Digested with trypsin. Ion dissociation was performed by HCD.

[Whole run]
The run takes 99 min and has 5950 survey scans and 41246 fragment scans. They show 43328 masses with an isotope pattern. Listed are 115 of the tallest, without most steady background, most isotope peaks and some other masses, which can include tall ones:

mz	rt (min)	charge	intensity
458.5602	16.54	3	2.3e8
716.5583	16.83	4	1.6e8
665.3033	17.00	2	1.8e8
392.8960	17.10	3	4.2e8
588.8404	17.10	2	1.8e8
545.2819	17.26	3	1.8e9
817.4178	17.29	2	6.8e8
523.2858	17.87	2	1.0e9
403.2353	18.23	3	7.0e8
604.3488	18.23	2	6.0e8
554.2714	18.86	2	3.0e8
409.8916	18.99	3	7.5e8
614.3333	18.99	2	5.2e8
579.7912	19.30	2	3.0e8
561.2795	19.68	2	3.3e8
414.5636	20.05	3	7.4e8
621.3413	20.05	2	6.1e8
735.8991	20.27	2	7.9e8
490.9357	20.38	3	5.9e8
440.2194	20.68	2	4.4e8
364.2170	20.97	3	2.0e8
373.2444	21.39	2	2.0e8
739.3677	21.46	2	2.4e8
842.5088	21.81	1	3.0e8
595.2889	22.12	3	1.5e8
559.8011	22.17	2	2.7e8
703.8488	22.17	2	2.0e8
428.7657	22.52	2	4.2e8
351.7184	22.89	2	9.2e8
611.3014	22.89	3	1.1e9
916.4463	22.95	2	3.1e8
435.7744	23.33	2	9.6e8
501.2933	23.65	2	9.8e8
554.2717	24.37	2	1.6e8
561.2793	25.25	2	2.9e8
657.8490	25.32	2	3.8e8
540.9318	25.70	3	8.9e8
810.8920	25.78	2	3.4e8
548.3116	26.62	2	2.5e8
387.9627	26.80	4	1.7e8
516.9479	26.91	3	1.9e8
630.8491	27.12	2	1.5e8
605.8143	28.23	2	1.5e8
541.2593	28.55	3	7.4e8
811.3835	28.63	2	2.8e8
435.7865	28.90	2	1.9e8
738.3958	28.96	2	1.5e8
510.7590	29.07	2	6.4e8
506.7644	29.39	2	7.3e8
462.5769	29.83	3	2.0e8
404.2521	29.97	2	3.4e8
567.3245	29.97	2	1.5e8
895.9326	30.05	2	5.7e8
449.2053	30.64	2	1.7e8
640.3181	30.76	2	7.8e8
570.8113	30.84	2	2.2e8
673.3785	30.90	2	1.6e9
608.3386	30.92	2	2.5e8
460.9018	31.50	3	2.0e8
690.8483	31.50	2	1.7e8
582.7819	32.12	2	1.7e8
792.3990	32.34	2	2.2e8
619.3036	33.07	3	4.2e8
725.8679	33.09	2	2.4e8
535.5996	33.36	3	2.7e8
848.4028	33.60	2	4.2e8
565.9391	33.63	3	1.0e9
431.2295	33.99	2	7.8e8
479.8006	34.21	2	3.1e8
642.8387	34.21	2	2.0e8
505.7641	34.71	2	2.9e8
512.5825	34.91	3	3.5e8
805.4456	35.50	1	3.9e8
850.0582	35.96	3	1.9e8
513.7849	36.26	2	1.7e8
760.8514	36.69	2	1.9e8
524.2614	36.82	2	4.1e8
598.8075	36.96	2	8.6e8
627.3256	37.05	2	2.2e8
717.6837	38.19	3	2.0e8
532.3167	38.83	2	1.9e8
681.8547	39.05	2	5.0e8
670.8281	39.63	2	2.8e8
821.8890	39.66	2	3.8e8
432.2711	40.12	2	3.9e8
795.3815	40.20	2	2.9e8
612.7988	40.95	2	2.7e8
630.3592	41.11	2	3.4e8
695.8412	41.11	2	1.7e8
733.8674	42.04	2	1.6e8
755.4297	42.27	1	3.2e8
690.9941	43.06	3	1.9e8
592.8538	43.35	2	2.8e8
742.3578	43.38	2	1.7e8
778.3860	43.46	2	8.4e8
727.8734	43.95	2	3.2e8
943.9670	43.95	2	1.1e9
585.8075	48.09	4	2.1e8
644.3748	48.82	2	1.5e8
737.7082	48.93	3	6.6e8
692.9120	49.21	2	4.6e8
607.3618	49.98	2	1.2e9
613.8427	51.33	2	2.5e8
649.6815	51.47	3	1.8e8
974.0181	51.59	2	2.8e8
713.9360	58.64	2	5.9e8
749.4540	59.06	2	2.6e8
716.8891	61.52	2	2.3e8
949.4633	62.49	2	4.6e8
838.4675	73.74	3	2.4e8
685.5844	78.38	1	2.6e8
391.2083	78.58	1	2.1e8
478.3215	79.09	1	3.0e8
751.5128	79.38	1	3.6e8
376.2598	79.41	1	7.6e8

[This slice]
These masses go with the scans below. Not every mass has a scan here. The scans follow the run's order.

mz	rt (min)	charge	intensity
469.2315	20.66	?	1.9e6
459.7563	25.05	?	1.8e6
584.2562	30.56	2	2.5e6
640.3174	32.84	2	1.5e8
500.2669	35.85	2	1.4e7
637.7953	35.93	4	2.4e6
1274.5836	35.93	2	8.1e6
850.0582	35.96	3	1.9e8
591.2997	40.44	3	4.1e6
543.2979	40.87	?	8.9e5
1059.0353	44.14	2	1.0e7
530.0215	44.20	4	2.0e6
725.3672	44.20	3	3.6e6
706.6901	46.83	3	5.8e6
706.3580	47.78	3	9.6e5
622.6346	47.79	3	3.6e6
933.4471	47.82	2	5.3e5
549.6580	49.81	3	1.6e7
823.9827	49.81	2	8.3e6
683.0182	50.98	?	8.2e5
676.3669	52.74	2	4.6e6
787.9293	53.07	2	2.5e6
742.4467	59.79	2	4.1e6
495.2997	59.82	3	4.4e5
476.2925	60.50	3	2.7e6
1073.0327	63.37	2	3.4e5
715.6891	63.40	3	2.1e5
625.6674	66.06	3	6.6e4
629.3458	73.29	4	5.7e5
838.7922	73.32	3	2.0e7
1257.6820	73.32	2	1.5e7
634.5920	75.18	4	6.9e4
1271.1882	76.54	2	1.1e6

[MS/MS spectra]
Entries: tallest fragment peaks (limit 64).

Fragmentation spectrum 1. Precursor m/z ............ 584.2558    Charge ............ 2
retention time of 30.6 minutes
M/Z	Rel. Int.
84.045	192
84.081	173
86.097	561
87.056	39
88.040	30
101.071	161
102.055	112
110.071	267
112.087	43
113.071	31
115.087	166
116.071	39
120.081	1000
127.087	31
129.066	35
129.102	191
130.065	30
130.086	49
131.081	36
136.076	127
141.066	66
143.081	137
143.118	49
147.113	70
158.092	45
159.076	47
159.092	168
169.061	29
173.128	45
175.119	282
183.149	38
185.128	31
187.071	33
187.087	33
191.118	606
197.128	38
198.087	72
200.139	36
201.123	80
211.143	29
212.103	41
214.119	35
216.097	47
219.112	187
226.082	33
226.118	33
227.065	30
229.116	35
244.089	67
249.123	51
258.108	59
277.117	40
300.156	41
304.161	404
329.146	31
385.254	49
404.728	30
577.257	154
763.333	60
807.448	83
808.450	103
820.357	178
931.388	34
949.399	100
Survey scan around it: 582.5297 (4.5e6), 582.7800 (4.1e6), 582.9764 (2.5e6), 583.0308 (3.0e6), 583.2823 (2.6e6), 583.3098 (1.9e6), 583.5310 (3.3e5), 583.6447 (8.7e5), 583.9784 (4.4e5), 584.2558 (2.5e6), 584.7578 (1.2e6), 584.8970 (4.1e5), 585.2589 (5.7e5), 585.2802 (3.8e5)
Identified fragments: y(1) +R = 175.119, y(2) +E = 304.161, y(5) +GTD = 577.257, y(6) +W = 763.333, y(7) +G = 820.357, y(8) +E = 949.399, b(2) +AF = 219.112, y(1)-NH3 = 158.092, y(8)-H2O = 931.388, a(2) = 191.118, int(GT-CO) = 131.081, int(GT-H2O) = 141.066, int(GT) = 159.076, int(EG-H2O) = 169.061, int(EG) = 187.071, int(FE-CO) = 249.123, int(FE) = 277.117, immonium E-H2O = 84.045, immonium D = 88.040, immonium E = 102.055, immonium R-NH3 = 112.087, immonium F = 120.081, immonium W = 159.092
Peptide: AFEGWGTDER
Match probability: 99%
Other contenders: none in contention

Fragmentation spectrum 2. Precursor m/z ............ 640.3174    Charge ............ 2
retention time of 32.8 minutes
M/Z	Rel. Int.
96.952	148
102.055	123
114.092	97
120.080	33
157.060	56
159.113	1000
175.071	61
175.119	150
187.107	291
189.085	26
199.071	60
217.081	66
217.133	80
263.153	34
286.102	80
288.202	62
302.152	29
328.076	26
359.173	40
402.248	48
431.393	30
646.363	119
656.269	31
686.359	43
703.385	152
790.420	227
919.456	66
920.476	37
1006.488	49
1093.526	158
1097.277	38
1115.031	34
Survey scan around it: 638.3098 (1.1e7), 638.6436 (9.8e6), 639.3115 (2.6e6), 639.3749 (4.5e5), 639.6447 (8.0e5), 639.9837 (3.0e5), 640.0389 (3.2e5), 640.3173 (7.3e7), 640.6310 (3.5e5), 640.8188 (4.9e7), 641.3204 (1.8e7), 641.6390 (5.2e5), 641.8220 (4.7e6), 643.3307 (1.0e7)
Identified fragments: y(1) +R = 175.119, y(2) +L = 288.202, y(3) +N = 402.248, y(5) +PF = 646.363, y(6) +G = 703.385, y(7) +S = 790.420, y(8) +E = 919.456, y(9) +S = 1006.488, y(10) +S = 1093.526, b(2) +SV = 187.107, y(6)-NH3 = 686.359, a(2) = 159.113, int(SS-H2O) = 157.060, int(SS) = 175.071, int(SE-CO) = 189.085, int(SE-H2O) = 199.071, int(SE) = 217.081, int(PFN) = 359.173, immonium E = 102.055, immonium F = 120.080
Peptide: SVSSESGPFNLR
Match probability: 99%
Other contenders: none in contention

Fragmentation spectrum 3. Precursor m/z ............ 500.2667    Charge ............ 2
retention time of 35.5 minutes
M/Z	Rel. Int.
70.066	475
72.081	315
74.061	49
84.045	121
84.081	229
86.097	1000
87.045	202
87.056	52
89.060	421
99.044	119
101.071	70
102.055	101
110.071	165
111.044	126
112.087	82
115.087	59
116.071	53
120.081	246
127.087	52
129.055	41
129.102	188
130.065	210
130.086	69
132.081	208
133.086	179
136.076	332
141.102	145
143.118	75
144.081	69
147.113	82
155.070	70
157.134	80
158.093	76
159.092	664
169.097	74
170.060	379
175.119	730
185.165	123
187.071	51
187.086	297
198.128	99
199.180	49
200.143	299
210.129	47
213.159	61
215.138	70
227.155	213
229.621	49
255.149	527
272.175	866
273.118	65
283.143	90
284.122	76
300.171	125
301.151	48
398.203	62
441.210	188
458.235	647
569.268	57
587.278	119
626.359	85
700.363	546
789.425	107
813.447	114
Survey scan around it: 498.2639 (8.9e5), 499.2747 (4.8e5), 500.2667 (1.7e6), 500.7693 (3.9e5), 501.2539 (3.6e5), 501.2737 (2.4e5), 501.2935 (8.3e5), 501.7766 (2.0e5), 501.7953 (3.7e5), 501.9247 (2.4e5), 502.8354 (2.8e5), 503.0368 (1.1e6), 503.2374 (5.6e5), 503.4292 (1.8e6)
Identified fragments: y(1) +R = 175.119, y(4) +PAD = 458.235, y(4)^2 = 229.621, y(5) +E = 587.278, y(6) +L = 700.363, y(7) +I = 813.447, b(2) +WI = 300.171, y(1)-NH3 = 158.093, y(2)-NH3 = 273.118, y(4)-NH3 = 441.210, y(5)-H2O = 569.268, a(2) = 272.175, int(PA-CO) = 141.102, int(PA) = 169.097, int(AD) = 187.071, int(PAD) = 284.122, immonium P = 70.066, immonium E-H2O = 84.045, immonium L/I = 86.097, immonium E = 102.055, immonium R-NH3 = 112.087, immonium W = 159.092
Peptide: WILEPADR
Match probability: 99%
Other contenders: none in contention

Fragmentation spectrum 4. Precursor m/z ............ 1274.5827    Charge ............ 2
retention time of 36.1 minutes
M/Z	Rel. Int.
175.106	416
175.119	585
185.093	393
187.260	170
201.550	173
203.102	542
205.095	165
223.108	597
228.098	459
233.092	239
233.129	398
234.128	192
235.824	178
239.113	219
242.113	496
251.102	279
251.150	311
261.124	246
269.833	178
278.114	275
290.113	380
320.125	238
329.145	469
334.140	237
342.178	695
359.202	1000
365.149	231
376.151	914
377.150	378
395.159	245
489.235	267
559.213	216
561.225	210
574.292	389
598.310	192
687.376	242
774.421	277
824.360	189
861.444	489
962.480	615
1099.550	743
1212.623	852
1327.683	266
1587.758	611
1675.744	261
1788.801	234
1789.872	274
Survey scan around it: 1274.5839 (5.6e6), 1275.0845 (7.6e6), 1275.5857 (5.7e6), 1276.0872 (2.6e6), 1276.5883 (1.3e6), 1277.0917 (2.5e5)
Identified fragments: y(1) +R = 175.119, y(3) +PS = 359.202, y(5) +SQ = 574.292, y(6) +L = 687.376, y(7) +S = 774.421, y(8) +S = 861.444, y(9) +T = 962.480, y(10) +H = 1099.550, y(11) +I = 1212.623, y(12) +D = 1327.683, y(14) +PY = 1587.758, b(2) +TT = 203.102, y(3)-NH3 = 342.178, b(2)-H2O = 185.093, b(3)-H2O = 242.113, b(4)-H2O = 329.145, a(2) = 175.106, int(SY-CO) = 223.108, int(SY-H2O) = 233.092, int(PY-CO) = 233.129, int(HT) = 239.113, int(SY) = 251.102, int(IH) = 251.150, int(PY) = 261.124, int(YGG) = 278.114, int(PYD) = 376.151, int(PYDI) = 489.235
Peptide: TTGSYSYGGSPYDIHTSSLSQPSR
Match probability: 99%
Other contenders: none in contention

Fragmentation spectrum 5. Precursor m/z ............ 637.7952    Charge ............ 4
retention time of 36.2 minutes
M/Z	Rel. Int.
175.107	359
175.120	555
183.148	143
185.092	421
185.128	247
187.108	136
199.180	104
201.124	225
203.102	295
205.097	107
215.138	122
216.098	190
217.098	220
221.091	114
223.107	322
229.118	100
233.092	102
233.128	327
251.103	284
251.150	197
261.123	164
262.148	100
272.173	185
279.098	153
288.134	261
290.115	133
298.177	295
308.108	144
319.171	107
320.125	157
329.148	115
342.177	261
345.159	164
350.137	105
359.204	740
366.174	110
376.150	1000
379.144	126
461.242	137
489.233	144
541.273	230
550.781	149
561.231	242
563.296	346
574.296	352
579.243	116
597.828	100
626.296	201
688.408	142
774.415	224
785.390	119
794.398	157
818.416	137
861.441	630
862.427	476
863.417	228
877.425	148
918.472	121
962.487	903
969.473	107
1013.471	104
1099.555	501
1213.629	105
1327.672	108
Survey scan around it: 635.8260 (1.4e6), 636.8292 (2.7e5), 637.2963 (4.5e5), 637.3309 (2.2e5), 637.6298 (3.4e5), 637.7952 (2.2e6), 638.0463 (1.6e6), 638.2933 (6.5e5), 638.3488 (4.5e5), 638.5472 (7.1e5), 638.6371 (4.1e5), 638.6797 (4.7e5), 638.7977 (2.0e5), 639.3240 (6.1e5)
The same neutral mass as scan 4, at another charge and at about the same time. The peaks in common include that scan's y(1), y(3), y(5), y(7), y(8), y(9), y(10) and y(12).
Identified fragments: y(1) +R = 175.120, y(2) +S = 262.148, y(3) +P = 359.204, y(5) +SQ = 574.296, y(7) +SL = 774.415, y(8) +S = 861.441, y(9) +T = 962.487, y(10) +H = 1099.555, y(12) +DI = 1327.672, y(14)^2 +PY = 794.398, b(2) +TT = 203.102, y(3)-NH3 = 342.177, y(10)-H2O^2 = 541.273, y(14)-H2O^2 = 785.390, b(2)-H2O = 185.092, b(4)-H2O = 329.148, b(6)-H2O = 579.243, a(2) = 175.107, int(SL) = 201.124, int(SQ) = 216.098, int(YG) = 221.091, int(SY-CO) = 223.107, int(DI) = 229.118, int(SY-H2O) = 233.092, int(PY-CO) = 233.128, int(SY) = 251.103, int(IH) = 251.150, int(PY) = 261.123, int(YD) = 279.098, int(PYD) = 376.150, int(PYDI) = 489.233, int(PYDIH) = 626.296
Peptide: TTGSYSYGGSPYDIHTSSLSQPSR
Match probability: 90%
Other contenders: none in contention

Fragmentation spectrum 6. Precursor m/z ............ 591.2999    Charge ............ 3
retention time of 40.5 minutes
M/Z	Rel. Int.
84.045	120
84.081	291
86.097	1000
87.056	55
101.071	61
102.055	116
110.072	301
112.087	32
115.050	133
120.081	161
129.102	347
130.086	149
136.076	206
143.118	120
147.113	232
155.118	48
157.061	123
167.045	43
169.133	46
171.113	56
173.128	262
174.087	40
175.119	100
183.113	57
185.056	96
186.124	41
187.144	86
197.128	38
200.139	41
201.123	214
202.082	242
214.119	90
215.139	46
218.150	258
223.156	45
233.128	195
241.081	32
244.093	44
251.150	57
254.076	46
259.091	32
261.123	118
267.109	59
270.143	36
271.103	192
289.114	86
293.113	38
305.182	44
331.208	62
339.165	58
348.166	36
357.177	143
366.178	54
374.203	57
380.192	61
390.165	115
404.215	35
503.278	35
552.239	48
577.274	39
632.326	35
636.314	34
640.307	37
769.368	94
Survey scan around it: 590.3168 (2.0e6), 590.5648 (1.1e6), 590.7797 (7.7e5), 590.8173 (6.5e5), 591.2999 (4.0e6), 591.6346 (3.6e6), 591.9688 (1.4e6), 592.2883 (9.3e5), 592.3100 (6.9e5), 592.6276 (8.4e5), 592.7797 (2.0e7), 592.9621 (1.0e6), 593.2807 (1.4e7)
Identified fragments: y(1) +K = 147.113, y(2) +A = 218.150, y(4) +AD = 404.215, y(5) +V = 503.278, y(6) +E = 632.326, y(11)^2 = 636.314, b(2) +SN = 202.082, b(3) +S = 289.114, y(1)-H2O = 129.102, y(1)-NH3 = 130.086, y(2)-H2O = 200.139, y(2)-NH3 = 201.123, b(2)-NH3 = 185.056, b(3)-H2O = 271.103, b(14)-NH3^2 = 769.368, a(2) = 174.087, a(3) = 261.123, int(VA-CO) = 143.118, int(VP-CO) = 169.133, int(VA) = 171.113, int(VP) = 197.128, int(LH-CO) = 223.156, int(LH) = 251.150, int(HE) = 267.109, int(YE) = 293.113, int(HEV-H2O) = 348.166, int(VADA) = 357.177, int(HEV) = 366.178, int(ELH) = 380.192, int(PYE) = 390.165, int(PYELH) = 640.307, immonium E-H2O = 84.045, immonium K-NH3 = 84.081, immonium L/I = 86.097, immonium N = 87.056, immonium E = 102.055, immonium H = 110.072, immonium Y = 136.076
Peptide: SNSLVPYELHEVADAK
Match probability: 99%
Other contenders: none in contention

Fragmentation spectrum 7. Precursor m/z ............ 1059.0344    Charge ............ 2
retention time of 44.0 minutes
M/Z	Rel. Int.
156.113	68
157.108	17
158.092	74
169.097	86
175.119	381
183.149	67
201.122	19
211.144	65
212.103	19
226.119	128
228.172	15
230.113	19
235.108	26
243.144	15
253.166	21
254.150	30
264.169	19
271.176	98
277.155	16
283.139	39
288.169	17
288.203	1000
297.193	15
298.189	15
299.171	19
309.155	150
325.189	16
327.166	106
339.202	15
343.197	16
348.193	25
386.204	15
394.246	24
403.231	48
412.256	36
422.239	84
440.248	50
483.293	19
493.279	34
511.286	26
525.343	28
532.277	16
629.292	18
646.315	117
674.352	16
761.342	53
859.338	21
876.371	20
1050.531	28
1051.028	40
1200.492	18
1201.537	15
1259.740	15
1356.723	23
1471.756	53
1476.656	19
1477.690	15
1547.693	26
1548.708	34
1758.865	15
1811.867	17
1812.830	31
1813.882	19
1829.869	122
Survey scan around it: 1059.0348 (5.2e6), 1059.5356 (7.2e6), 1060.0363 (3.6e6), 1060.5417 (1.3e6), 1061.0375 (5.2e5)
Identified fragments: y(1) +R = 175.119, y(2) +L = 288.203, y(3) +D = 403.231, y(4) +E = 532.277, y(5) +N = 646.315, y(6) +D = 761.342, y(7) +D = 876.371, b(2) +LP = 211.144, b(4) +AG = 339.202, b(5) +T = 440.248, b(13) = 1356.723, b(14) +D = 1471.756, b(17) +NED = 1829.869, y(1)-H2O = 157.108, y(1)-NH3 = 158.092, y(2)-NH3 = 271.176, y(3)-NH3 = 386.204, y(5)-NH3 = 629.292, y(7)-NH3 = 859.338, y(12)-NH3 = 1476.656, y(13)-NH3 = 1547.693, b(3)-H2O = 264.169, b(5)-H2O = 422.239, b(17)-H2O = 1811.867, b(17)-NH3 = 1812.830, a(2) = 183.149, a(5) = 412.256, p-NH3^2 = 1050.531, int(PA) = 169.097, int(AGT-H2O) = 212.103, int(PAG) = 226.119, int(AGT) = 230.113, int(AY) = 235.108, int(YL) = 277.155, int(LAN) = 299.171, int(PAGT) = 327.166, int(AGTI) = 343.197, int(IAY) = 348.193, int(PAGTIA) = 511.286, p-NH3^2 iso1 = 1051.028, y(13)-NH3 iso1 = 1548.708
Peptide: LPAGTIAYLANRDDNEDLR
Match probability: 99%
Other contenders: none in contention

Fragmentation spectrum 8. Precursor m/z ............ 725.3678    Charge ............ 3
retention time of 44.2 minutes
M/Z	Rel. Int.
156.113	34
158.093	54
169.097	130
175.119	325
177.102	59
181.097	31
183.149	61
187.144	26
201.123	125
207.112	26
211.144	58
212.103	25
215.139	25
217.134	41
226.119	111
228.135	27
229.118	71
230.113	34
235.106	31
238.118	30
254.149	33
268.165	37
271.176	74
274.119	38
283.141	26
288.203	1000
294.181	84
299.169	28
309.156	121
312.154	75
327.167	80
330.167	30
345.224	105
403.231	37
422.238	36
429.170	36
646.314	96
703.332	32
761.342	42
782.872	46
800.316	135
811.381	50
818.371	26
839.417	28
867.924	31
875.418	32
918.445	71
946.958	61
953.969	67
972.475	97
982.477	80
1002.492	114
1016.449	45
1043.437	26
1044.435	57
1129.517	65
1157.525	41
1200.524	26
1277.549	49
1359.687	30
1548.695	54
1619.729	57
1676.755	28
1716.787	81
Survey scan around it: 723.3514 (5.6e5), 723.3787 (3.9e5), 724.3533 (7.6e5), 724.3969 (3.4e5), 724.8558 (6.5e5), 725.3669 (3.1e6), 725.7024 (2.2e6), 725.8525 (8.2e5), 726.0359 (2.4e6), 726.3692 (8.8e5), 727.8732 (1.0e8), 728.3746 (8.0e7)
Identified fragments: y(1) +R = 175.119, y(2) +L = 288.203, y(3) +D = 403.231, y(5) +NE = 646.314, y(6) +D = 761.342, y(13)^2 = 782.872, y(14)^2 +I = 839.417, y(16)^2 +GT = 918.445, y(17)^2 +A = 953.969, y(18)^2 +P = 1002.492, b(2) +(+57.02)-LP = 268.165, y(1)-NH3 = 158.093, y(2)-NH3 = 271.176, y(10)-NH3 = 1200.524, int(PA) = 169.097, int(TI-CO) = 187.144, int(DL-CO) = 201.123, int(AY-CO) = 207.112, int(AGT-H2O) = 212.103, int(TI) = 215.139, int(PAG) = 226.119, int(DL) = 229.118, int(AGT) = 230.113, int(AY) = 235.106, int(LAN) = 299.169, int(PAGT) = 327.167
Peptide: (+57.02)-LPAGTIAYLANRDDNEDLR
Match probability: 25%
Other contenders: LPAGTIAYLANRD(+57.02)DNEDLR [20%]; LPAGTIAYLANRDD(+57.02)NEDLR [5%]; anything else [50%]
The peaks do not settle the modification site.

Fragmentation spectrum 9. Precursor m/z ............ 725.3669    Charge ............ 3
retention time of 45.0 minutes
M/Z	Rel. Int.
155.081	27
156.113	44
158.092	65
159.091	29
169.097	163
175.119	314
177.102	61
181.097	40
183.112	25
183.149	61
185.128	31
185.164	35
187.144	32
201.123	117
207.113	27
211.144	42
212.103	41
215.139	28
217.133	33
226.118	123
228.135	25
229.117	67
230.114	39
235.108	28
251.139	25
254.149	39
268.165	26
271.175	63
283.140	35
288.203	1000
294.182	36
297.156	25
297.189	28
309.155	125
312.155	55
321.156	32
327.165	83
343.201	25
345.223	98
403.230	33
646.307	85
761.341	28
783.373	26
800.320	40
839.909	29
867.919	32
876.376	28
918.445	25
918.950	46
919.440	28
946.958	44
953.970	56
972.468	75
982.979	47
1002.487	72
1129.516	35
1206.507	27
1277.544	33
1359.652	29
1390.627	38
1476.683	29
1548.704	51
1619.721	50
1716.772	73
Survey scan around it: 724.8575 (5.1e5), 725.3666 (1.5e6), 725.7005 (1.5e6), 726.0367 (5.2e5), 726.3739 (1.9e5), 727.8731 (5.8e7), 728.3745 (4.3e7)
Relative to scan 7, this peptide measures about 57.02 Da heavier. Shared peaks include that scan's y(1), y(2), y(3), y(6) and y(7). Moved by the same mass: that scan's b(2) to 268.165.
Identified fragments: y(1) +R = 175.119, y(2) +L = 288.203, y(3) +D = 403.230, y(6) +DNE = 761.341, y(7) +D = 876.376, y(16)^2 = 918.445, y(17)^2 +A = 953.970, y(18)^2 +P = 1002.487, b(2) +(+57.02)-LP = 268.165, y(1)-NH3 = 158.092, y(2)-NH3 = 271.175, y(12)-NH3 = 1476.683, int(PA) = 169.097, int(IA) = 185.128, int(TI-CO) = 187.144, int(DL-CO) = 201.123, int(AY-CO) = 207.113, int(AGT-H2O) = 212.103, int(TI) = 215.139, int(PAG) = 226.118, int(DL) = 229.117, int(AGT) = 230.114, int(AY) = 235.108, int(PAGT) = 327.165, y(16)^2 iso1 = 918.950
Peptide: (+57.02)-LPAGTIAYLANRDDNEDLR
Match probability: 70%
Other contenders: anything else [30%]

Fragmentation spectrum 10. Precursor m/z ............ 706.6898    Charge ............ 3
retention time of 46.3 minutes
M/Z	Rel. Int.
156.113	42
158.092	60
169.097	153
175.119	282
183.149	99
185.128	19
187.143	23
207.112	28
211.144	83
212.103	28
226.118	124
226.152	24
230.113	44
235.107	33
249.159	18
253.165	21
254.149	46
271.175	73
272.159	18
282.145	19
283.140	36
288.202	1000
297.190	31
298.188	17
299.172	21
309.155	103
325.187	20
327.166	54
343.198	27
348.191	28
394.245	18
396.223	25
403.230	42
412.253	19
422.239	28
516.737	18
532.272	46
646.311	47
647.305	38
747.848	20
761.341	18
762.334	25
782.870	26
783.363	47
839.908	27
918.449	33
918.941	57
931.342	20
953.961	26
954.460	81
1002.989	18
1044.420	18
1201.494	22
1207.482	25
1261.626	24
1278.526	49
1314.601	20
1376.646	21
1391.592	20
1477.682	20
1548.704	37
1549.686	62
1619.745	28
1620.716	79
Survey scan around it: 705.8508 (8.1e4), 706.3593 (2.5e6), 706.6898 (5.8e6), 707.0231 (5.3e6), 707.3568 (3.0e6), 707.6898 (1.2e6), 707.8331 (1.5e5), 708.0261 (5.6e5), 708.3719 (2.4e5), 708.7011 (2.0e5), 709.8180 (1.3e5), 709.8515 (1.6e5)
Against scan 7, the neutral mass is about 0.99 Da heavier. The peaks in common include scan 7's b(2), y(1), y(2), y(3), y(4), y(5) and y(6).
Identified fragments: y(1) +R = 175.119, y(2) +L = 288.202, y(3) +D = 403.230, y(4) +E = 532.272, y(5) +N = 646.311, y(6) +D = 761.341, y(8)^2 +RD = 516.737, y(12)^2 = 747.848, y(13)^2 +A = 783.363, y(14)^2 +I = 839.908, y(16)^2 +GT = 918.941, y(17)^2 +A = 954.460, y(18)^2 +P = 1002.989, b(2) +LP = 211.144, y(1)-NH3 = 158.092, y(2)-NH3 = 271.175, y(10)-NH3 = 1201.494, y(11)-NH3 = 1314.601, y(13)-NH3 = 1548.704, b(5)-H2O = 422.239, a(2) = 183.149, int(PA) = 169.097, int(IA) = 185.128, int(AY-CO) = 207.112, int(AGT-H2O) = 212.103, int(PAG) = 226.118, int(AGT) = 230.113, int(AY) = 235.107, int(GTI-H2O) = 254.149, int(GTI) = 272.159, int(PAGT) = 327.166, int(AGTI) = 343.198, int(IAY) = 348.191
Peptide: LPAGTIAYLAN(+0.98)RDDNEDLR
Match probability: 95%
Other contenders: none in contention

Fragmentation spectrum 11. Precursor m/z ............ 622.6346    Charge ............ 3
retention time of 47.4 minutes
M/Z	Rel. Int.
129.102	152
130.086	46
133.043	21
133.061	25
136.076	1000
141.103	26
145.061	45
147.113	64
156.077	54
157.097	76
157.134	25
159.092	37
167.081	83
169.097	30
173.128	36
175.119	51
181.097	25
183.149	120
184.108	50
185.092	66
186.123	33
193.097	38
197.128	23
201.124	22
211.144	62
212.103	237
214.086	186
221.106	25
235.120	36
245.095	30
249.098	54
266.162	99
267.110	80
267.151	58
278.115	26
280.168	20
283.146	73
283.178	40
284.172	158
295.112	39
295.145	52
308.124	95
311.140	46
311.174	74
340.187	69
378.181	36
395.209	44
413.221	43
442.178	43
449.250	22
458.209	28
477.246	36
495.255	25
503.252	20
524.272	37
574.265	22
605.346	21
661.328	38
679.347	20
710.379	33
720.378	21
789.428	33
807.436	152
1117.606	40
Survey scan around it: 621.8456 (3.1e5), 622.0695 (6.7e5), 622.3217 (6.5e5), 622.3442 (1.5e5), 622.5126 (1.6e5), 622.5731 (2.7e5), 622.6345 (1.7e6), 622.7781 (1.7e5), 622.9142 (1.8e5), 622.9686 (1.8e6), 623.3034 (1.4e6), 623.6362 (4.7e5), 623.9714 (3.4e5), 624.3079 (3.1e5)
Identified fragments: y(1) +K = 147.113, y(2) +H = 284.172, y(6) = 710.379, y(7) +P = 807.436, y(10) +PNV = 1117.606, b(2) +SG = 145.061, b(3) +Y = 308.124, y(1)-H2O = 129.102, y(1)-NH3 = 130.086, y(2)-H2O = 266.162, y(5)-H2O = 605.346, y(7)-H2O = 789.428, int(PS-CO) = 157.097, int(PS-H2O) = 167.081, int(PI-CO) = 183.149, int(PN-CO) = 184.108, int(PS) = 185.092, int(VP) = 197.128, int(PI) = 211.144, int(PN) = 212.103, int(M(+15.99)P) = 245.095, int(EH-H2O) = 249.098, int(EH) = 267.110, int(FF-CO) = 267.151, int(YF-CO) = 283.146, int(FM(+15.99)) = 295.112, int(FF) = 295.145, int(YF) = 311.140, int(PNV) = 311.174, int(PIE) = 340.187, int(FFM(+15.99)) = 442.178, int(YFF) = 458.209, int(PIEH) = 477.246, int(PNVPS) = 495.255, int(PSPIE) = 524.272, int(PSPIEH) = 661.328, immonium Y = 136.076
Peptide: SGYFFM(+15.99)PNVPSPIEHK
Match probability: 99%
Other contenders: none in contention

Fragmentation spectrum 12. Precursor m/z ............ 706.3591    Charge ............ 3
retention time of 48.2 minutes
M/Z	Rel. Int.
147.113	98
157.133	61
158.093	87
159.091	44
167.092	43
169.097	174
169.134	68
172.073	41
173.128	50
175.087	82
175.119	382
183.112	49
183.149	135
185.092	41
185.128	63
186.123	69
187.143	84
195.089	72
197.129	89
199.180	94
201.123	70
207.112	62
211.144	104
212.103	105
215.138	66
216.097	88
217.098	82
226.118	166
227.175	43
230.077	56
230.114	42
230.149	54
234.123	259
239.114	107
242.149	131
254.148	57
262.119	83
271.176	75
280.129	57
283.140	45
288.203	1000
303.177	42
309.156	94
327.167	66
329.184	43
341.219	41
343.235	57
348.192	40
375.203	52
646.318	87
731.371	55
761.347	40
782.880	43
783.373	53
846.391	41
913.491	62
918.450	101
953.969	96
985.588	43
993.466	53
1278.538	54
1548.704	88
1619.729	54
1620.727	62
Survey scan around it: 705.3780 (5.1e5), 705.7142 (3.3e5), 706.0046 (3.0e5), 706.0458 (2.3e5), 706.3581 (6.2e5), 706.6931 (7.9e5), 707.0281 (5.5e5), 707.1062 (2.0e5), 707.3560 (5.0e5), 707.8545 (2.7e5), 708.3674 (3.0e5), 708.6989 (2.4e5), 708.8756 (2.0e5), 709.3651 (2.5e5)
The same neutral mass as scan 7, at another charge, but 4 min later. The peaks in common include scan 7's b(2), y(1), y(2), y(5) and y(6).
Identified fragments: y(1) +R = 175.119, y(2) +L = 288.203, y(5) +NED = 646.318, y(6) +D = 761.347, y(13)^2 = 782.880, y(16)^2 +GTI = 918.450, y(17)^2 +A = 953.969, b(2) +LP = 211.144, y(1)-NH3 = 158.093, y(2)-NH3 = 271.176, a(2) = 183.149, int(AGT-H2O) = 212.103, int(PAG) = 226.118, int(AGT) = 230.114, int(PAGT) = 327.167, int(IAY) = 348.192
Peptide: LPAGTIAYLANRDDNEDLR
Match probability: 90%
Other contenders: none in contention

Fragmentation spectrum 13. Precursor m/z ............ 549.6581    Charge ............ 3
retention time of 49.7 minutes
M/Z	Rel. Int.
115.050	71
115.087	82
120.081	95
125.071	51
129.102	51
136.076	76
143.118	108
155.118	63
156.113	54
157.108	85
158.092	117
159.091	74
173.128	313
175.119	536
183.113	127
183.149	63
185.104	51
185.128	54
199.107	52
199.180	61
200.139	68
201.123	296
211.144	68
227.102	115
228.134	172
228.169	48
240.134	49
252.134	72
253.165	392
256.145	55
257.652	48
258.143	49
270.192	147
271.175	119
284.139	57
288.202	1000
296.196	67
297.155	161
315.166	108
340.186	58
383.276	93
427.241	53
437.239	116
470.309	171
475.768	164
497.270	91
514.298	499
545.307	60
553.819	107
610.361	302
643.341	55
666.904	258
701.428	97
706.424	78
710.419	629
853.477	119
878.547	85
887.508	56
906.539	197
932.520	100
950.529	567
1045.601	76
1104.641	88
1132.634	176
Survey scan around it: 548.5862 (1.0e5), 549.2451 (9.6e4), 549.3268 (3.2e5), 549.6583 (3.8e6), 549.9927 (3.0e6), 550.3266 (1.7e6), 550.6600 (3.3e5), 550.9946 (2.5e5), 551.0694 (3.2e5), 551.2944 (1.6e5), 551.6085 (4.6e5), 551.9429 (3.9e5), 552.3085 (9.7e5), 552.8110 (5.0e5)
Identified fragments: y(1) +R = 175.119, y(2) +I = 288.202, y(4) +PE = 514.298, y(4)^2 = 257.652, y(5) +E = 643.341, y(7) +PL = 853.477, y(7)^2 = 427.241, y(8) +P = 950.529, y(8)^2 = 475.768, y(9)^2 +R = 553.819, y(10)^2 +I = 610.361, y(11)^2 +L = 666.904, y(12)^2 +S = 710.419, b(2) +GG = 115.050, b(3) +L = 228.134, b(4) +S = 315.166, y(1)-H2O = 157.108, y(1)-NH3 = 158.092, y(2)-H2O = 270.192, y(2)-NH3 = 271.175, y(4)-NH3 = 497.270, y(8)-H2O = 932.520, y(9)-NH3^2 = 545.307, b(4)-H2O = 297.155, a(3) = 200.139, int(LS-CO) = 173.128, int(LS-H2O) = 183.113, int(PL-CO) = 183.149, int(EP-CO) = 199.107, int(LS) = 201.123, int(PL) = 211.144, int(EP) = 227.102, int(GLS-H2O) = 240.134, int(GLS) = 258.143, int(PLE) = 340.186, int(LIR) = 383.276, int(PPLE) = 437.239, int(SLIR) = 470.309
Peptide: GGLSLIRPPLEPEIR
Match probability: 99%
Other contenders: none in contention

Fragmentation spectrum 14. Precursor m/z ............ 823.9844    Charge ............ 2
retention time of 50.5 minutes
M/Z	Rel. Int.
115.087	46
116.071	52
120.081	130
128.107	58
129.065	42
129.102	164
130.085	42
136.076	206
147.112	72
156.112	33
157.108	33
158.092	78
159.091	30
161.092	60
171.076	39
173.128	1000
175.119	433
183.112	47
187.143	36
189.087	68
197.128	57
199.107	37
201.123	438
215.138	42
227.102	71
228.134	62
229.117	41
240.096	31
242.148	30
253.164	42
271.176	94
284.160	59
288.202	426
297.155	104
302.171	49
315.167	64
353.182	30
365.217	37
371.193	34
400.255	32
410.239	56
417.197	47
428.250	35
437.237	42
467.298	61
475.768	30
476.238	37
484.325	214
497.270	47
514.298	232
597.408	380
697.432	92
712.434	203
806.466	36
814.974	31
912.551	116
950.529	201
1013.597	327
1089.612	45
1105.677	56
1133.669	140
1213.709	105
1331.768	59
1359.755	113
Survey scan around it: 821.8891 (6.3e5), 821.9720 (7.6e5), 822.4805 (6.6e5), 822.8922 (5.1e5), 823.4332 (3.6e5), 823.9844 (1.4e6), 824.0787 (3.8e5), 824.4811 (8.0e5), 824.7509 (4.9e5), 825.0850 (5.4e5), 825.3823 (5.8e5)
Same neutral mass as scan 13, in a different charge state. Shared peaks include scan 13's b(3), b(4), y(1), y(2), y(4), y(8) and y(8)^2.
Identified fragments: y(1) +R = 175.119, y(2) +I = 288.202, y(4) +PE = 514.298, y(8) = 950.529, y(8)^2 = 475.768, b(3) +GGL = 228.134, b(4) +S = 315.167, b(5) +L = 428.250, b(7) +IR = 697.432, b(11) = 1133.669, b(13) +PE = 1359.755, y(1)-H2O = 157.108, y(1)-NH3 = 158.092, y(2)-NH3 = 271.176, y(4)-NH3 = 497.270, y(9)-NH3 = 1089.612, b(4)-H2O = 297.155, b(5)-H2O = 410.239, a(5) = 400.255, a(11) = 1105.677, a(13) = 1331.768, p-H2O^2 = 814.974, int(PPLE) = 437.237
Peptide: GGLSLIRPPLEPEIR
Match probability: 99%
Other contenders: none in contention

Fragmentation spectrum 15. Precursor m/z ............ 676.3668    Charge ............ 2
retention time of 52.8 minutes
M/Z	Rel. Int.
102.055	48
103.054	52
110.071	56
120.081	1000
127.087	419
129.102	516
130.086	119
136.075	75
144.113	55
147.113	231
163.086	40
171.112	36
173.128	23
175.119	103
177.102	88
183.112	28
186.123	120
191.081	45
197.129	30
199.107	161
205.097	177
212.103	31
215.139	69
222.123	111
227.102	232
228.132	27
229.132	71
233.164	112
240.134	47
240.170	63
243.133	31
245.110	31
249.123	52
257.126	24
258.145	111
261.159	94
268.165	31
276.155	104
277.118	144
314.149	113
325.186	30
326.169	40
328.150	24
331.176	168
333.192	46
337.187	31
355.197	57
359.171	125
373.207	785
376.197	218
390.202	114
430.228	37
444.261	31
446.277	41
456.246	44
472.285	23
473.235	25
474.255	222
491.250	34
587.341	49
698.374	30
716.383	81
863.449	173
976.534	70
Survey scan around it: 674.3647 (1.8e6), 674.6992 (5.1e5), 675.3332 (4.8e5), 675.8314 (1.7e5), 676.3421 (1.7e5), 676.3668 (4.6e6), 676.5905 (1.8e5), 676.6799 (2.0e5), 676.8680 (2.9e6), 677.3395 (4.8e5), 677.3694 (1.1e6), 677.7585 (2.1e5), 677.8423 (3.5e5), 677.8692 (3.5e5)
Identified fragments: y(1) +K = 147.113, y(2) +E = 276.155, y(3) +P = 373.207, y(4) +T = 474.255, y(5) +I = 587.341, y(6) +E = 716.383, y(7) +F = 863.449, y(8) +L = 976.534, b(2) +FG = 205.097, b(3) +K(+43.01) = 376.197, y(1)-H2O = 129.102, y(1)-NH3 = 130.086, y(2)-H2O = 258.145, y(3)-H2O = 355.197, y(4)-H2O = 456.246, y(6)-H2O = 698.374, b(3)-NH3 = 359.171, a(2) = 177.102, int(TP-CO) = 171.112, int(IT-H2O) = 197.129, int(TP) = 199.107, int(IT) = 215.139, int(PE) = 227.102, int(LF-CO) = 233.164, int(EI) = 243.133, int(FE-CO) = 249.123, int(LF) = 261.159, int(FE) = 277.118, int(TPE) = 328.150, int(LFE) = 390.202, int(FEIT) = 491.250, immonium E = 102.055, immonium F = 120.081
Peptide: FGK(+43.01)LFEITPEK
Match probability: 90%
Other contenders: none in contention

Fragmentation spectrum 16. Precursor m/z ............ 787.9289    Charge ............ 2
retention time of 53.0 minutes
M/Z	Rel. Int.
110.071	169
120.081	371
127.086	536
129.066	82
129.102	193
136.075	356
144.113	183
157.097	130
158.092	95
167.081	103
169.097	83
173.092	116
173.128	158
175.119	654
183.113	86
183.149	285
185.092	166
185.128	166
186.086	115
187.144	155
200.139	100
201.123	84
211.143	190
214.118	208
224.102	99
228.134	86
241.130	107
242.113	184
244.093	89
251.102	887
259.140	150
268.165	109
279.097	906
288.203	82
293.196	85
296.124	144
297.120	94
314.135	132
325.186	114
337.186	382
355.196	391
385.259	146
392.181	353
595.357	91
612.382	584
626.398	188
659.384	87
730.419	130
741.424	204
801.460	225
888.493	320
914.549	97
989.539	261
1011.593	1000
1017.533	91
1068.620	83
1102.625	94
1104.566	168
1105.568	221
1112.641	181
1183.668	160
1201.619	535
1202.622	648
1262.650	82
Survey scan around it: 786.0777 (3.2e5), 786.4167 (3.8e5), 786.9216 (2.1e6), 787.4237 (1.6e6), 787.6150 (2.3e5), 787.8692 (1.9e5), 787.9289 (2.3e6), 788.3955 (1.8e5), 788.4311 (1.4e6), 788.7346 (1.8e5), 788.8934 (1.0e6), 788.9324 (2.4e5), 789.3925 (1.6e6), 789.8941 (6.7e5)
Identified fragments: y(1) +R = 175.119, y(6) = 659.384, y(7) +A = 730.419, y(8) +A = 801.460, y(9) +I = 914.549, y(10) +P = 1011.593, y(11) +T = 1112.641, y(12) +A = 1183.668, b(2) +DY = 279.097, b(3) +L = 392.181, y(1)-NH3 = 158.092, a(2) = 251.102, immonium Y = 136.075
Peptide: DYLATPIAANVSLAR
Match probability: 99%
Other contenders: none in contention
Looks chimeric with: AGGEC(+57.02)LTFDQLPLR, charge 2, m/z 788.89; its peaks: b(2) = 129.066, b(3) = 186.086, y(2) = 288.203, y(5) = 626.398, y(6) = 741.424, y(7) = 888.493, y(8) = 989.539, y(9) = 1102.625, y(10) = 1262.650

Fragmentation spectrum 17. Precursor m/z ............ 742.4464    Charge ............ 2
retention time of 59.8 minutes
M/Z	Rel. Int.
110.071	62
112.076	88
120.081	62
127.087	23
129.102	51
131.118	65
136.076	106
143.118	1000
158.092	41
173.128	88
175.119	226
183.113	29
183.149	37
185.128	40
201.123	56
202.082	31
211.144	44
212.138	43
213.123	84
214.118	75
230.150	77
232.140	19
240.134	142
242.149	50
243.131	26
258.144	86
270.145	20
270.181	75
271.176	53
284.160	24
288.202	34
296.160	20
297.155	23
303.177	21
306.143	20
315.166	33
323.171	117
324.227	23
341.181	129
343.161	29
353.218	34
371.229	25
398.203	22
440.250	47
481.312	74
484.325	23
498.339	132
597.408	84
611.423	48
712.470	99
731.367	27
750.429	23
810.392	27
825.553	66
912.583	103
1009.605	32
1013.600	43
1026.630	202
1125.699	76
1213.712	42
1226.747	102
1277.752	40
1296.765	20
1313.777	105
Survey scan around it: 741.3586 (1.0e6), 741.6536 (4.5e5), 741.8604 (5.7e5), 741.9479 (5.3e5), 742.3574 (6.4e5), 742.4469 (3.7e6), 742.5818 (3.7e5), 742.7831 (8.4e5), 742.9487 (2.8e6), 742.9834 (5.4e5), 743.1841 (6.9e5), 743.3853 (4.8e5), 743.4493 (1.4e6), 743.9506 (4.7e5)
Identified fragments: y(1) +R = 175.119, y(2) +L = 288.202, y(4) +PI = 498.339, y(5) +L = 611.423, y(6) +T = 712.470, y(7) +L = 825.553, y(8) +S = 912.583, y(9) +N = 1026.630, y(10) +V = 1125.699, y(11) +T = 1226.747, y(12) +S = 1313.777, b(2) +(+57.02)-IS = 258.144, y(1)-NH3 = 158.092, y(2)-NH3 = 271.176, y(4)-NH3 = 481.312, y(9)-NH3 = 1009.605, b(2)-H2O = 240.134, b(3)-H2O = 341.181, b(4)-H2O = 440.250, a(1) = 143.118, a(2) = 230.150, int(TV-CO) = 173.128, int(TV-H2O) = 183.113, int(LP-CO) = 183.149, int(TV) = 201.123, int(NS) = 202.082, int(LP) = 211.144, int(VN) = 214.118, int(TVN-H2O) = 297.155, int(TVN) = 315.166, int(LPI) = 324.227
Peptide: (+57.02)-ISTVNSLTLPILR
Match probability: 90%
Other contenders: none in contention

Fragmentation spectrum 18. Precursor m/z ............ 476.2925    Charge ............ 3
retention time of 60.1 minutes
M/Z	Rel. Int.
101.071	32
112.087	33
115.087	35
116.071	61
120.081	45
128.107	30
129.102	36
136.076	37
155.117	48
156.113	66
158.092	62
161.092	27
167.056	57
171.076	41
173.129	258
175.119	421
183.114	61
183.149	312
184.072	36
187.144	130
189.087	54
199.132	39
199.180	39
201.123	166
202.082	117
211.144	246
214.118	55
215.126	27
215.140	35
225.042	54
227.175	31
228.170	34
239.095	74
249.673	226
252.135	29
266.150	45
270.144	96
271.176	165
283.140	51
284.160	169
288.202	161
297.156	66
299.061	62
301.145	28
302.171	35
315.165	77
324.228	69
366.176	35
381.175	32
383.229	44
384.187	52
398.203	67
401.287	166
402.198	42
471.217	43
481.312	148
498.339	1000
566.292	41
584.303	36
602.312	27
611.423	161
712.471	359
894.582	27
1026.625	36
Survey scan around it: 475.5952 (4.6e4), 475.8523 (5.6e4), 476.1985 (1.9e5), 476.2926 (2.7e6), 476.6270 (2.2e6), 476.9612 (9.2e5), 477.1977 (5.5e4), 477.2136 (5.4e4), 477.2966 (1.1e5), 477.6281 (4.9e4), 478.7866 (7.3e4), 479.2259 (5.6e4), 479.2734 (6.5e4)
Relative to scan 17, this peptide measures about 57.02 Da lighter. The peaks in common include scan 17's y(1), y(2), y(4), y(5), y(6) and y(9). Shifted by that mass: that scan's b(2) to 201.123.
Identified fragments: y(1) +R = 175.119, y(2) +L = 288.202, y(3) +I = 401.287, y(4) +P = 498.339, y(4)^2 = 249.673, y(5) +L = 611.423, y(6) +T = 712.471, y(9) +NSL = 1026.625, b(2) +IS = 201.123, b(3) +T = 302.171, b(6) +VNS = 602.312, y(1)-NH3 = 158.092, y(2)-NH3 = 271.176, y(4)-NH3 = 481.312, y(8)-H2O = 894.582, b(2)-H2O = 183.114, b(3)-H2O = 284.160, b(4)-H2O = 383.229, b(6)-H2O = 584.303, a(2) = 173.129, int(ST-CO) = 161.092, int(ST-H2O) = 171.076, int(LP-CO) = 183.149, int(NS-H2O) = 184.072, int(LT-CO) = 187.144, int(ST) = 189.087, int(IL-CO) = 199.180, int(NS) = 202.082, int(LP) = 211.144, int(VN) = 214.118, int(LT) = 215.140, int(IL) = 227.175, int(TVN-H2O) = 297.156, int(TVN) = 315.165, int(LPI) = 324.228, int(STVN) = 402.198, immonium R-NH3 = 112.087
Peptide: ISTVNSLTLPILR
Match probability: 99%
Other contenders: none in contention

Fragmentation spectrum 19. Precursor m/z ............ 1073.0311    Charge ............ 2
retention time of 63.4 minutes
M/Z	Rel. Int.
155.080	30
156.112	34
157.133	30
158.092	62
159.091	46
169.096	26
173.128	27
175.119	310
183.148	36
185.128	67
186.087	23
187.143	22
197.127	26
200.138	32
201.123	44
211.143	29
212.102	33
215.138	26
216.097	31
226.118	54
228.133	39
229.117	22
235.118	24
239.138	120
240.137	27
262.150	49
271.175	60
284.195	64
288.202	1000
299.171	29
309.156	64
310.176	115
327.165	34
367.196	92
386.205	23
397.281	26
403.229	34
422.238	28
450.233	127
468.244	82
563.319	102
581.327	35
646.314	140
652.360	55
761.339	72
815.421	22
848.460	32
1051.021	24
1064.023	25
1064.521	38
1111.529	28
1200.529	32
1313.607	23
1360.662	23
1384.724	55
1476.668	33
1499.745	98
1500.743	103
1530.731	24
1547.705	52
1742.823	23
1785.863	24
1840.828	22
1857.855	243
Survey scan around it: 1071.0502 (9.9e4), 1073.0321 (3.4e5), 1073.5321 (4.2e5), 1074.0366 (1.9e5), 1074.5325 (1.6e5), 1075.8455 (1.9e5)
Relative to scan 12, this peptide measures about 27.99 Da heavier. Recurring here: that scan's y(1), y(2), y(5) and y(6). Moved by the same mass: scan 12's b(2) to 239.138.
Identified fragments: y(1) +R = 175.119, y(2) +L = 288.202, y(3) +D = 403.229, y(5) +NE = 646.314, y(6) +D = 761.339, b(2) +(+27.99)-LP = 239.138, b(3) +A = 310.176, b(4) +G = 367.196, b(5) +T = 468.244, b(6) +I = 581.327, b(7) +A = 652.360, b(8) +Y = 815.421, b(13) = 1384.724, b(14) +D = 1499.745, b(16) +NE = 1742.823, b(17) +D = 1857.855, y(1)-NH3 = 158.092, y(2)-NH3 = 271.175, y(3)-NH3 = 386.205, y(10)-NH3 = 1200.529, y(11)-NH3 = 1313.607, y(12)-NH3 = 1476.668, y(13)-NH3 = 1547.705, b(5)-H2O = 450.233, b(6)-H2O = 563.319, b(17)-NH3 = 1840.828, a(2) = 211.143, p-H2O^2 = 1064.023, p-NH3^2 = 1064.521, int(IA-CO) = 157.133, int(PA) = 169.096, int(IA) = 185.128, int(AN) = 186.087, int(TI-CO) = 187.143, int(TI-H2O) = 197.127, int(DL-CO) = 201.123, int(TI) = 215.138, int(PAG) = 226.118, int(DL) = 229.117, int(LAN) = 299.171, int(PAGT) = 327.165, b(14) iso1 = 1500.743
Peptide: (+27.99)-LPAGTIAYLANRDDNEDLR
Match probability: 90%
Other contenders: none in contention

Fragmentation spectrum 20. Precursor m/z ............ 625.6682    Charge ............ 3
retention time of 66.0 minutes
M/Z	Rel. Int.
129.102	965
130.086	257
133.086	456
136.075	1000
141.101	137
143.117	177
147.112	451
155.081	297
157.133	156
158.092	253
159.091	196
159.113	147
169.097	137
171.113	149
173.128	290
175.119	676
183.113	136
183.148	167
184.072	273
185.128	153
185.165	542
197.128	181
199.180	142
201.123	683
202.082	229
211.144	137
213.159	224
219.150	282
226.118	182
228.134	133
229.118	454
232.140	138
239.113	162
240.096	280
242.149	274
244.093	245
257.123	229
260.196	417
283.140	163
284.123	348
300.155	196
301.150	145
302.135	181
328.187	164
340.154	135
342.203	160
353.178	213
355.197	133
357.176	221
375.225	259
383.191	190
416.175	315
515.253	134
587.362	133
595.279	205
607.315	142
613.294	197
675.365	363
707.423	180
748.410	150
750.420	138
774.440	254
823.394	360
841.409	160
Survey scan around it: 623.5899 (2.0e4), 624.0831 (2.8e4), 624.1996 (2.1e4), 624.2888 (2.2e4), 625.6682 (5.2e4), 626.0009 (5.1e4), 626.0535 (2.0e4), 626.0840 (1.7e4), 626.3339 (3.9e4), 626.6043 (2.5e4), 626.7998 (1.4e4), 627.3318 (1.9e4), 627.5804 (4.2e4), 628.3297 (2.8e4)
Identified fragments: y(1) +K = 147.112, y(2) +L = 260.196, y(3) +D = 375.225, y(6) +NSV = 675.365, y(7) +V = 774.440, b(2) +QQ = 257.123, b(5) +LQD = 613.294, b(7) +LD = 841.409, y(1)-H2O = 129.102, y(1)-NH3 = 130.086, b(2)-H2O = 239.113, b(2)-NH3 = 240.096, b(3)-NH3 = 353.178, b(5)-H2O = 595.279, b(7)-H2O = 823.394, int(VNS-H2O) = 283.140, int(SVD-H2O) = 284.123, int(VNS) = 301.150, int(SVD) = 302.135, int(VDL) = 328.187, int(LDL) = 342.203, int(LQD) = 357.176, int(NSVD) = 416.175
Peptide: QQLQDLDLFVNSVDLK
Match probability: 50%
Other contenders: QQLQDLDIFVNSVDIK [50%]
The sequence fits with Ile and with Leu.

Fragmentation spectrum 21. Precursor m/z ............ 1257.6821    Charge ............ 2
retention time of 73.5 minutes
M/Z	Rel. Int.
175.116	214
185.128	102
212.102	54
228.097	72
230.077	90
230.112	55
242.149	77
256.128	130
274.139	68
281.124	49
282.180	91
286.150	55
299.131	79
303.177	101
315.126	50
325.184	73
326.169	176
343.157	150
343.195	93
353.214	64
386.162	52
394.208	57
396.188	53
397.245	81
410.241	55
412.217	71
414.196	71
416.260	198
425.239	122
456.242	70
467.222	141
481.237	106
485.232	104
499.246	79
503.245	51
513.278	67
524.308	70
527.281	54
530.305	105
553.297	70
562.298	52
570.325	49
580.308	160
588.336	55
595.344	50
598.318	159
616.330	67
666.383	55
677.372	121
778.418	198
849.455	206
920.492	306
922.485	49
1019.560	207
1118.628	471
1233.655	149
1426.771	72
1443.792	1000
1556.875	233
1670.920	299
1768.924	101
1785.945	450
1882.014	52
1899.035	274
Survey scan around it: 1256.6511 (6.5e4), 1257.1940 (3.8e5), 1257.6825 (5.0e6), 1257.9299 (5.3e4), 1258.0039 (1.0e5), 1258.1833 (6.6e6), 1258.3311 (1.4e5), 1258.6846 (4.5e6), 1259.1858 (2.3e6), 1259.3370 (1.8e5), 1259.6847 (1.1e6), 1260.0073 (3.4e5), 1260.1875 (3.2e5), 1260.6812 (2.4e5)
Identified fragments: y(1) +R = 175.116, y(2) +Q = 303.177, y(3) +L = 416.260, y(4) +N = 530.305, y(5) +F = 677.372, y(6) +T = 778.418, y(7) +A = 849.455, y(8) +A = 920.492, y(9) +V = 1019.560, y(10) +V = 1118.628, y(11) +D = 1233.655, y(13) +PL = 1443.792, y(14) +L = 1556.875, y(15) +N = 1670.920, y(16) +N(+0.98) = 1785.945, y(17) +I = 1899.035, b(2) +LA = 185.128, b(3) +G = 242.149, b(4) +T = 343.195, b(7) +SSV = 616.330, y(2)-NH3 = 286.150, y(4)-NH3 = 513.278, y(13)-NH3 = 1426.771, y(16)-NH3 = 1768.924, y(17)-NH3 = 1882.014, b(4)-H2O = 325.184, b(5)-H2O = 412.217, b(6)-H2O = 499.246, b(7)-H2O = 598.318, a(7) = 588.336, int(AGT-H2O) = 212.102, int(N(+0.98)N) = 230.077, int(AGT) = 230.112, int(SSV-H2O) = 256.128, int(SSV) = 274.139, int(PLD) = 326.169, int(PLDV) = 425.239, int(IN(+0.98)NL) = 456.242, int(PLDVV) = 524.308, int(PLDVVA) = 595.344
Peptide: LAGTSSVIN(+0.98)NLPLDVVAATFNLQR
Match probability: 90%
Other contenders: LAGTSSVINN(+0.98)LPLDVVAATFNLQR [5%]
The peaks do not settle the modification site.

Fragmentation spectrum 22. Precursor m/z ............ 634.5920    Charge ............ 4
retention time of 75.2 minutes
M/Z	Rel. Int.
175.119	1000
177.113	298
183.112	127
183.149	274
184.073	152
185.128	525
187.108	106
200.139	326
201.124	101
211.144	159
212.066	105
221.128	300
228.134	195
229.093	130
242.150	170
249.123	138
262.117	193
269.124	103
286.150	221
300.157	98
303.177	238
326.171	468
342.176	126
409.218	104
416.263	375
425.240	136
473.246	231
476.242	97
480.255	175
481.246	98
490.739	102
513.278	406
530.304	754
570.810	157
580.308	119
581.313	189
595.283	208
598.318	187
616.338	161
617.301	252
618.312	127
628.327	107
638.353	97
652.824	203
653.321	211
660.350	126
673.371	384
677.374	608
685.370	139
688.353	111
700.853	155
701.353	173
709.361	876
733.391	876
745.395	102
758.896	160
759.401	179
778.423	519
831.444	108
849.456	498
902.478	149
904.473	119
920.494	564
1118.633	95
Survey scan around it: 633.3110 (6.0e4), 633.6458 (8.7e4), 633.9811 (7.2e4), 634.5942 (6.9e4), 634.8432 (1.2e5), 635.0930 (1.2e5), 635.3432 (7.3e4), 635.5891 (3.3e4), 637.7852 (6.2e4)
Compared with scan 21, the neutral mass is about 20.99 Da heavier. Recurring here: that scan's y(2), y(3), y(4), y(5), y(6), y(7), y(8) and y(10).
Identified fragments: y(1) +R = 175.119, y(2) +Q = 303.177, y(3) +L = 416.263, y(4) +N = 530.304, y(5) +F = 677.374, y(6) +T = 778.423, y(7) +A = 849.456, y(8) +A = 920.494, y(10) +VV = 1118.633, y(11)^2 +D(+21.98) = 628.327, y(13)^2 +PL = 733.391, b(2) +LA = 185.128, b(3) +G = 242.150, y(2)-NH3 = 286.150, y(4)-NH3 = 513.278, y(5)-NH3 = 660.350, y(7)-H2O = 831.444, y(8)-H2O = 902.478, b(7)-H2O = 598.318, int(LP-CO) = 183.149, int(SV) = 187.108, int(IN-CO) = 200.139, int(LP) = 211.144, int(TF-CO) = 221.128, int(IN) = 228.134, int(NN) = 229.093, int(TF) = 249.123, int(FN) = 262.117, int(INN) = 342.176
Peptide: LAGTSSVINNLPLDVVAATFNLQR + a sodium ion in place of a proton (+21.982 Da) (site open)
Match probability: 90%
Other contenders: none in contention

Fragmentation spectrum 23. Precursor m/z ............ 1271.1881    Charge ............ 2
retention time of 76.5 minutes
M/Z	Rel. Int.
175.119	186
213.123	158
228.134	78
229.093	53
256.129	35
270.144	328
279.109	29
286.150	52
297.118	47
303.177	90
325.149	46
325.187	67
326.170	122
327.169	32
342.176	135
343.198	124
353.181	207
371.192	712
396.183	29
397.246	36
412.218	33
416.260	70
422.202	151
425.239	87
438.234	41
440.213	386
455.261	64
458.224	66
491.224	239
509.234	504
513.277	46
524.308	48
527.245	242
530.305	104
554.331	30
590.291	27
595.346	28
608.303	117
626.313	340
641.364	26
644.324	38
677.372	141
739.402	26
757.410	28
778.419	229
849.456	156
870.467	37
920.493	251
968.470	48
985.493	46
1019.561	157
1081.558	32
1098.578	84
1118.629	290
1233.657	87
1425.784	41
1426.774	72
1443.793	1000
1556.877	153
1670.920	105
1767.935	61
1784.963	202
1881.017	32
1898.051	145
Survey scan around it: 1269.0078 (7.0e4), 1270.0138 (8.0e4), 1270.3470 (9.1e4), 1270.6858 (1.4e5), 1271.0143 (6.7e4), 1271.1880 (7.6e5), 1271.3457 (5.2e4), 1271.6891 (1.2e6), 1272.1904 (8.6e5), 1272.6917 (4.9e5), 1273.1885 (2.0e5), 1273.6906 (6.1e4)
Compared with scan 22, the neutral mass is about 6.02 Da heavier. Recurring here: that scan's y(2), y(3), y(4), y(5), y(6), y(7), y(8) and y(10).
Identified fragments: y(1) +R = 175.119, y(2) +Q = 303.177, y(3) +L = 416.260, y(4) +N = 530.305, y(5) +F = 677.372, y(6) +T = 778.419, y(7) +A = 849.456, y(8) +A = 920.493, y(9) +V = 1019.561, y(10) +V = 1118.629, y(11) +D = 1233.657, y(13) +PL = 1443.793, y(14) +L = 1556.877, y(15) +N = 1670.920, y(16) +N = 1784.963, y(17) +I = 1898.051, b(2) +(+27.99)-LA = 213.123, b(3) +G = 270.144, b(4) +T = 371.192, b(5) +S = 458.224, b(7) +SV = 644.324, b(8) +I = 757.410, b(10) +NN = 985.493, b(11) +L = 1098.578, y(2)-NH3 = 286.150, y(4)-NH3 = 513.277, y(13)-H2O = 1425.784, y(13)-NH3 = 1426.774, y(16)-NH3 = 1767.935, y(17)-NH3 = 1881.017, b(4)-H2O = 353.181, b(5)-H2O = 440.213, b(6)-H2O = 527.245, b(7)-H2O = 626.313, b(8)-H2O = 739.402, b(10)-NH3 = 968.470, b(11)-NH3 = 1081.558, a(4) = 343.198, int(IN) = 228.134, int(NN) = 229.093, int(NLP) = 325.187, int(PLD) = 326.170, int(INN) = 342.176, int(PLDV) = 425.239, int(INNL) = 455.261, int(PLDVV) = 524.308, int(PLDVVA) = 595.346
Peptide: (+27.99)-LAGTSSVINNLPLDVVAATFNLQR
Match probability: 85%
Other contenders: anything else [15%]

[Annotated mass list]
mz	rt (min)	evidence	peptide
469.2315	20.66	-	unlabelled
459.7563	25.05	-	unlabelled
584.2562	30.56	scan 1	AFEGWGTDER
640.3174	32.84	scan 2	SVSSESGPFNLR
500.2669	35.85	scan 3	WILEPADR
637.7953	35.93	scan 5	TTGSYSYGGSPYDIHTSSLSQPSR
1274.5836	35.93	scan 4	TTGSYSYGGSPYDIHTSSLSQPSR
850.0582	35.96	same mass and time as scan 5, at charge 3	TTGSYSYGGSPYDIHTSSLSQPSR
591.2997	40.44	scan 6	SNSLVPYELHEVADAK
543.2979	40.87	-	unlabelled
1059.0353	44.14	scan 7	LPAGTIAYLANRDDNEDLR
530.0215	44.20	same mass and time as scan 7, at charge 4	LPAGTIAYLANRDDNEDLR
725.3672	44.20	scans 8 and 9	(+57.02)-LPAGTIAYLANRDDNEDLR (uncertain)
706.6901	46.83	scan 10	LPAGTIAYLAN(+0.98)RDDNEDLR
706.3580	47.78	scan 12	LPAGTIAYLANRDDNEDLR
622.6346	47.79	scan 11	SGYFFM(+15.99)PNVPSPIEHK
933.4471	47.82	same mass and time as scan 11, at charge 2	SGYFFM(+15.99)PNVPSPIEHK
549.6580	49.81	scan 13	GGLSLIRPPLEPEIR
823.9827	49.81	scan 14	GGLSLIRPPLEPEIR
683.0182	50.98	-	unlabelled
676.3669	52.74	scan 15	FGK(+43.01)LFEITPEK
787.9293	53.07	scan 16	DYLATPIAANVSLAR
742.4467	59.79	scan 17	(+57.02)-ISTVNSLTLPILR
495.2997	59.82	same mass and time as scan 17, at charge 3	(+57.02)-ISTVNSLTLPILR
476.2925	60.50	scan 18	ISTVNSLTLPILR
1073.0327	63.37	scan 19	(+27.99)-LPAGTIAYLANRDDNEDLR
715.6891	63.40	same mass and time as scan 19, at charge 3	(+27.99)-LPAGTIAYLANRDDNEDLR
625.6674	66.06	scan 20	QQLQDLDLFVNSVDLK (I or L uncertain)
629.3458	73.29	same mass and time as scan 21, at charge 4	LAGTSSVIN(+0.98)NLPLDVVAATFNLQR (site uncertain)
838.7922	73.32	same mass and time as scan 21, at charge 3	LAGTSSVIN(+0.98)NLPLDVVAATFNLQR (site uncertain)
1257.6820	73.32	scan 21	LAGTSSVIN(+0.98)NLPLDVVAATFNLQR (site uncertain)
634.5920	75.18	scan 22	LAGTSSVINNLPLDVVAATFNLQR + a sodium ion in place of a proton (+21.982 Da) (site open)
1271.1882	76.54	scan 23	(+27.99)-LAGTSSVINNLPLDVVAATFNLQR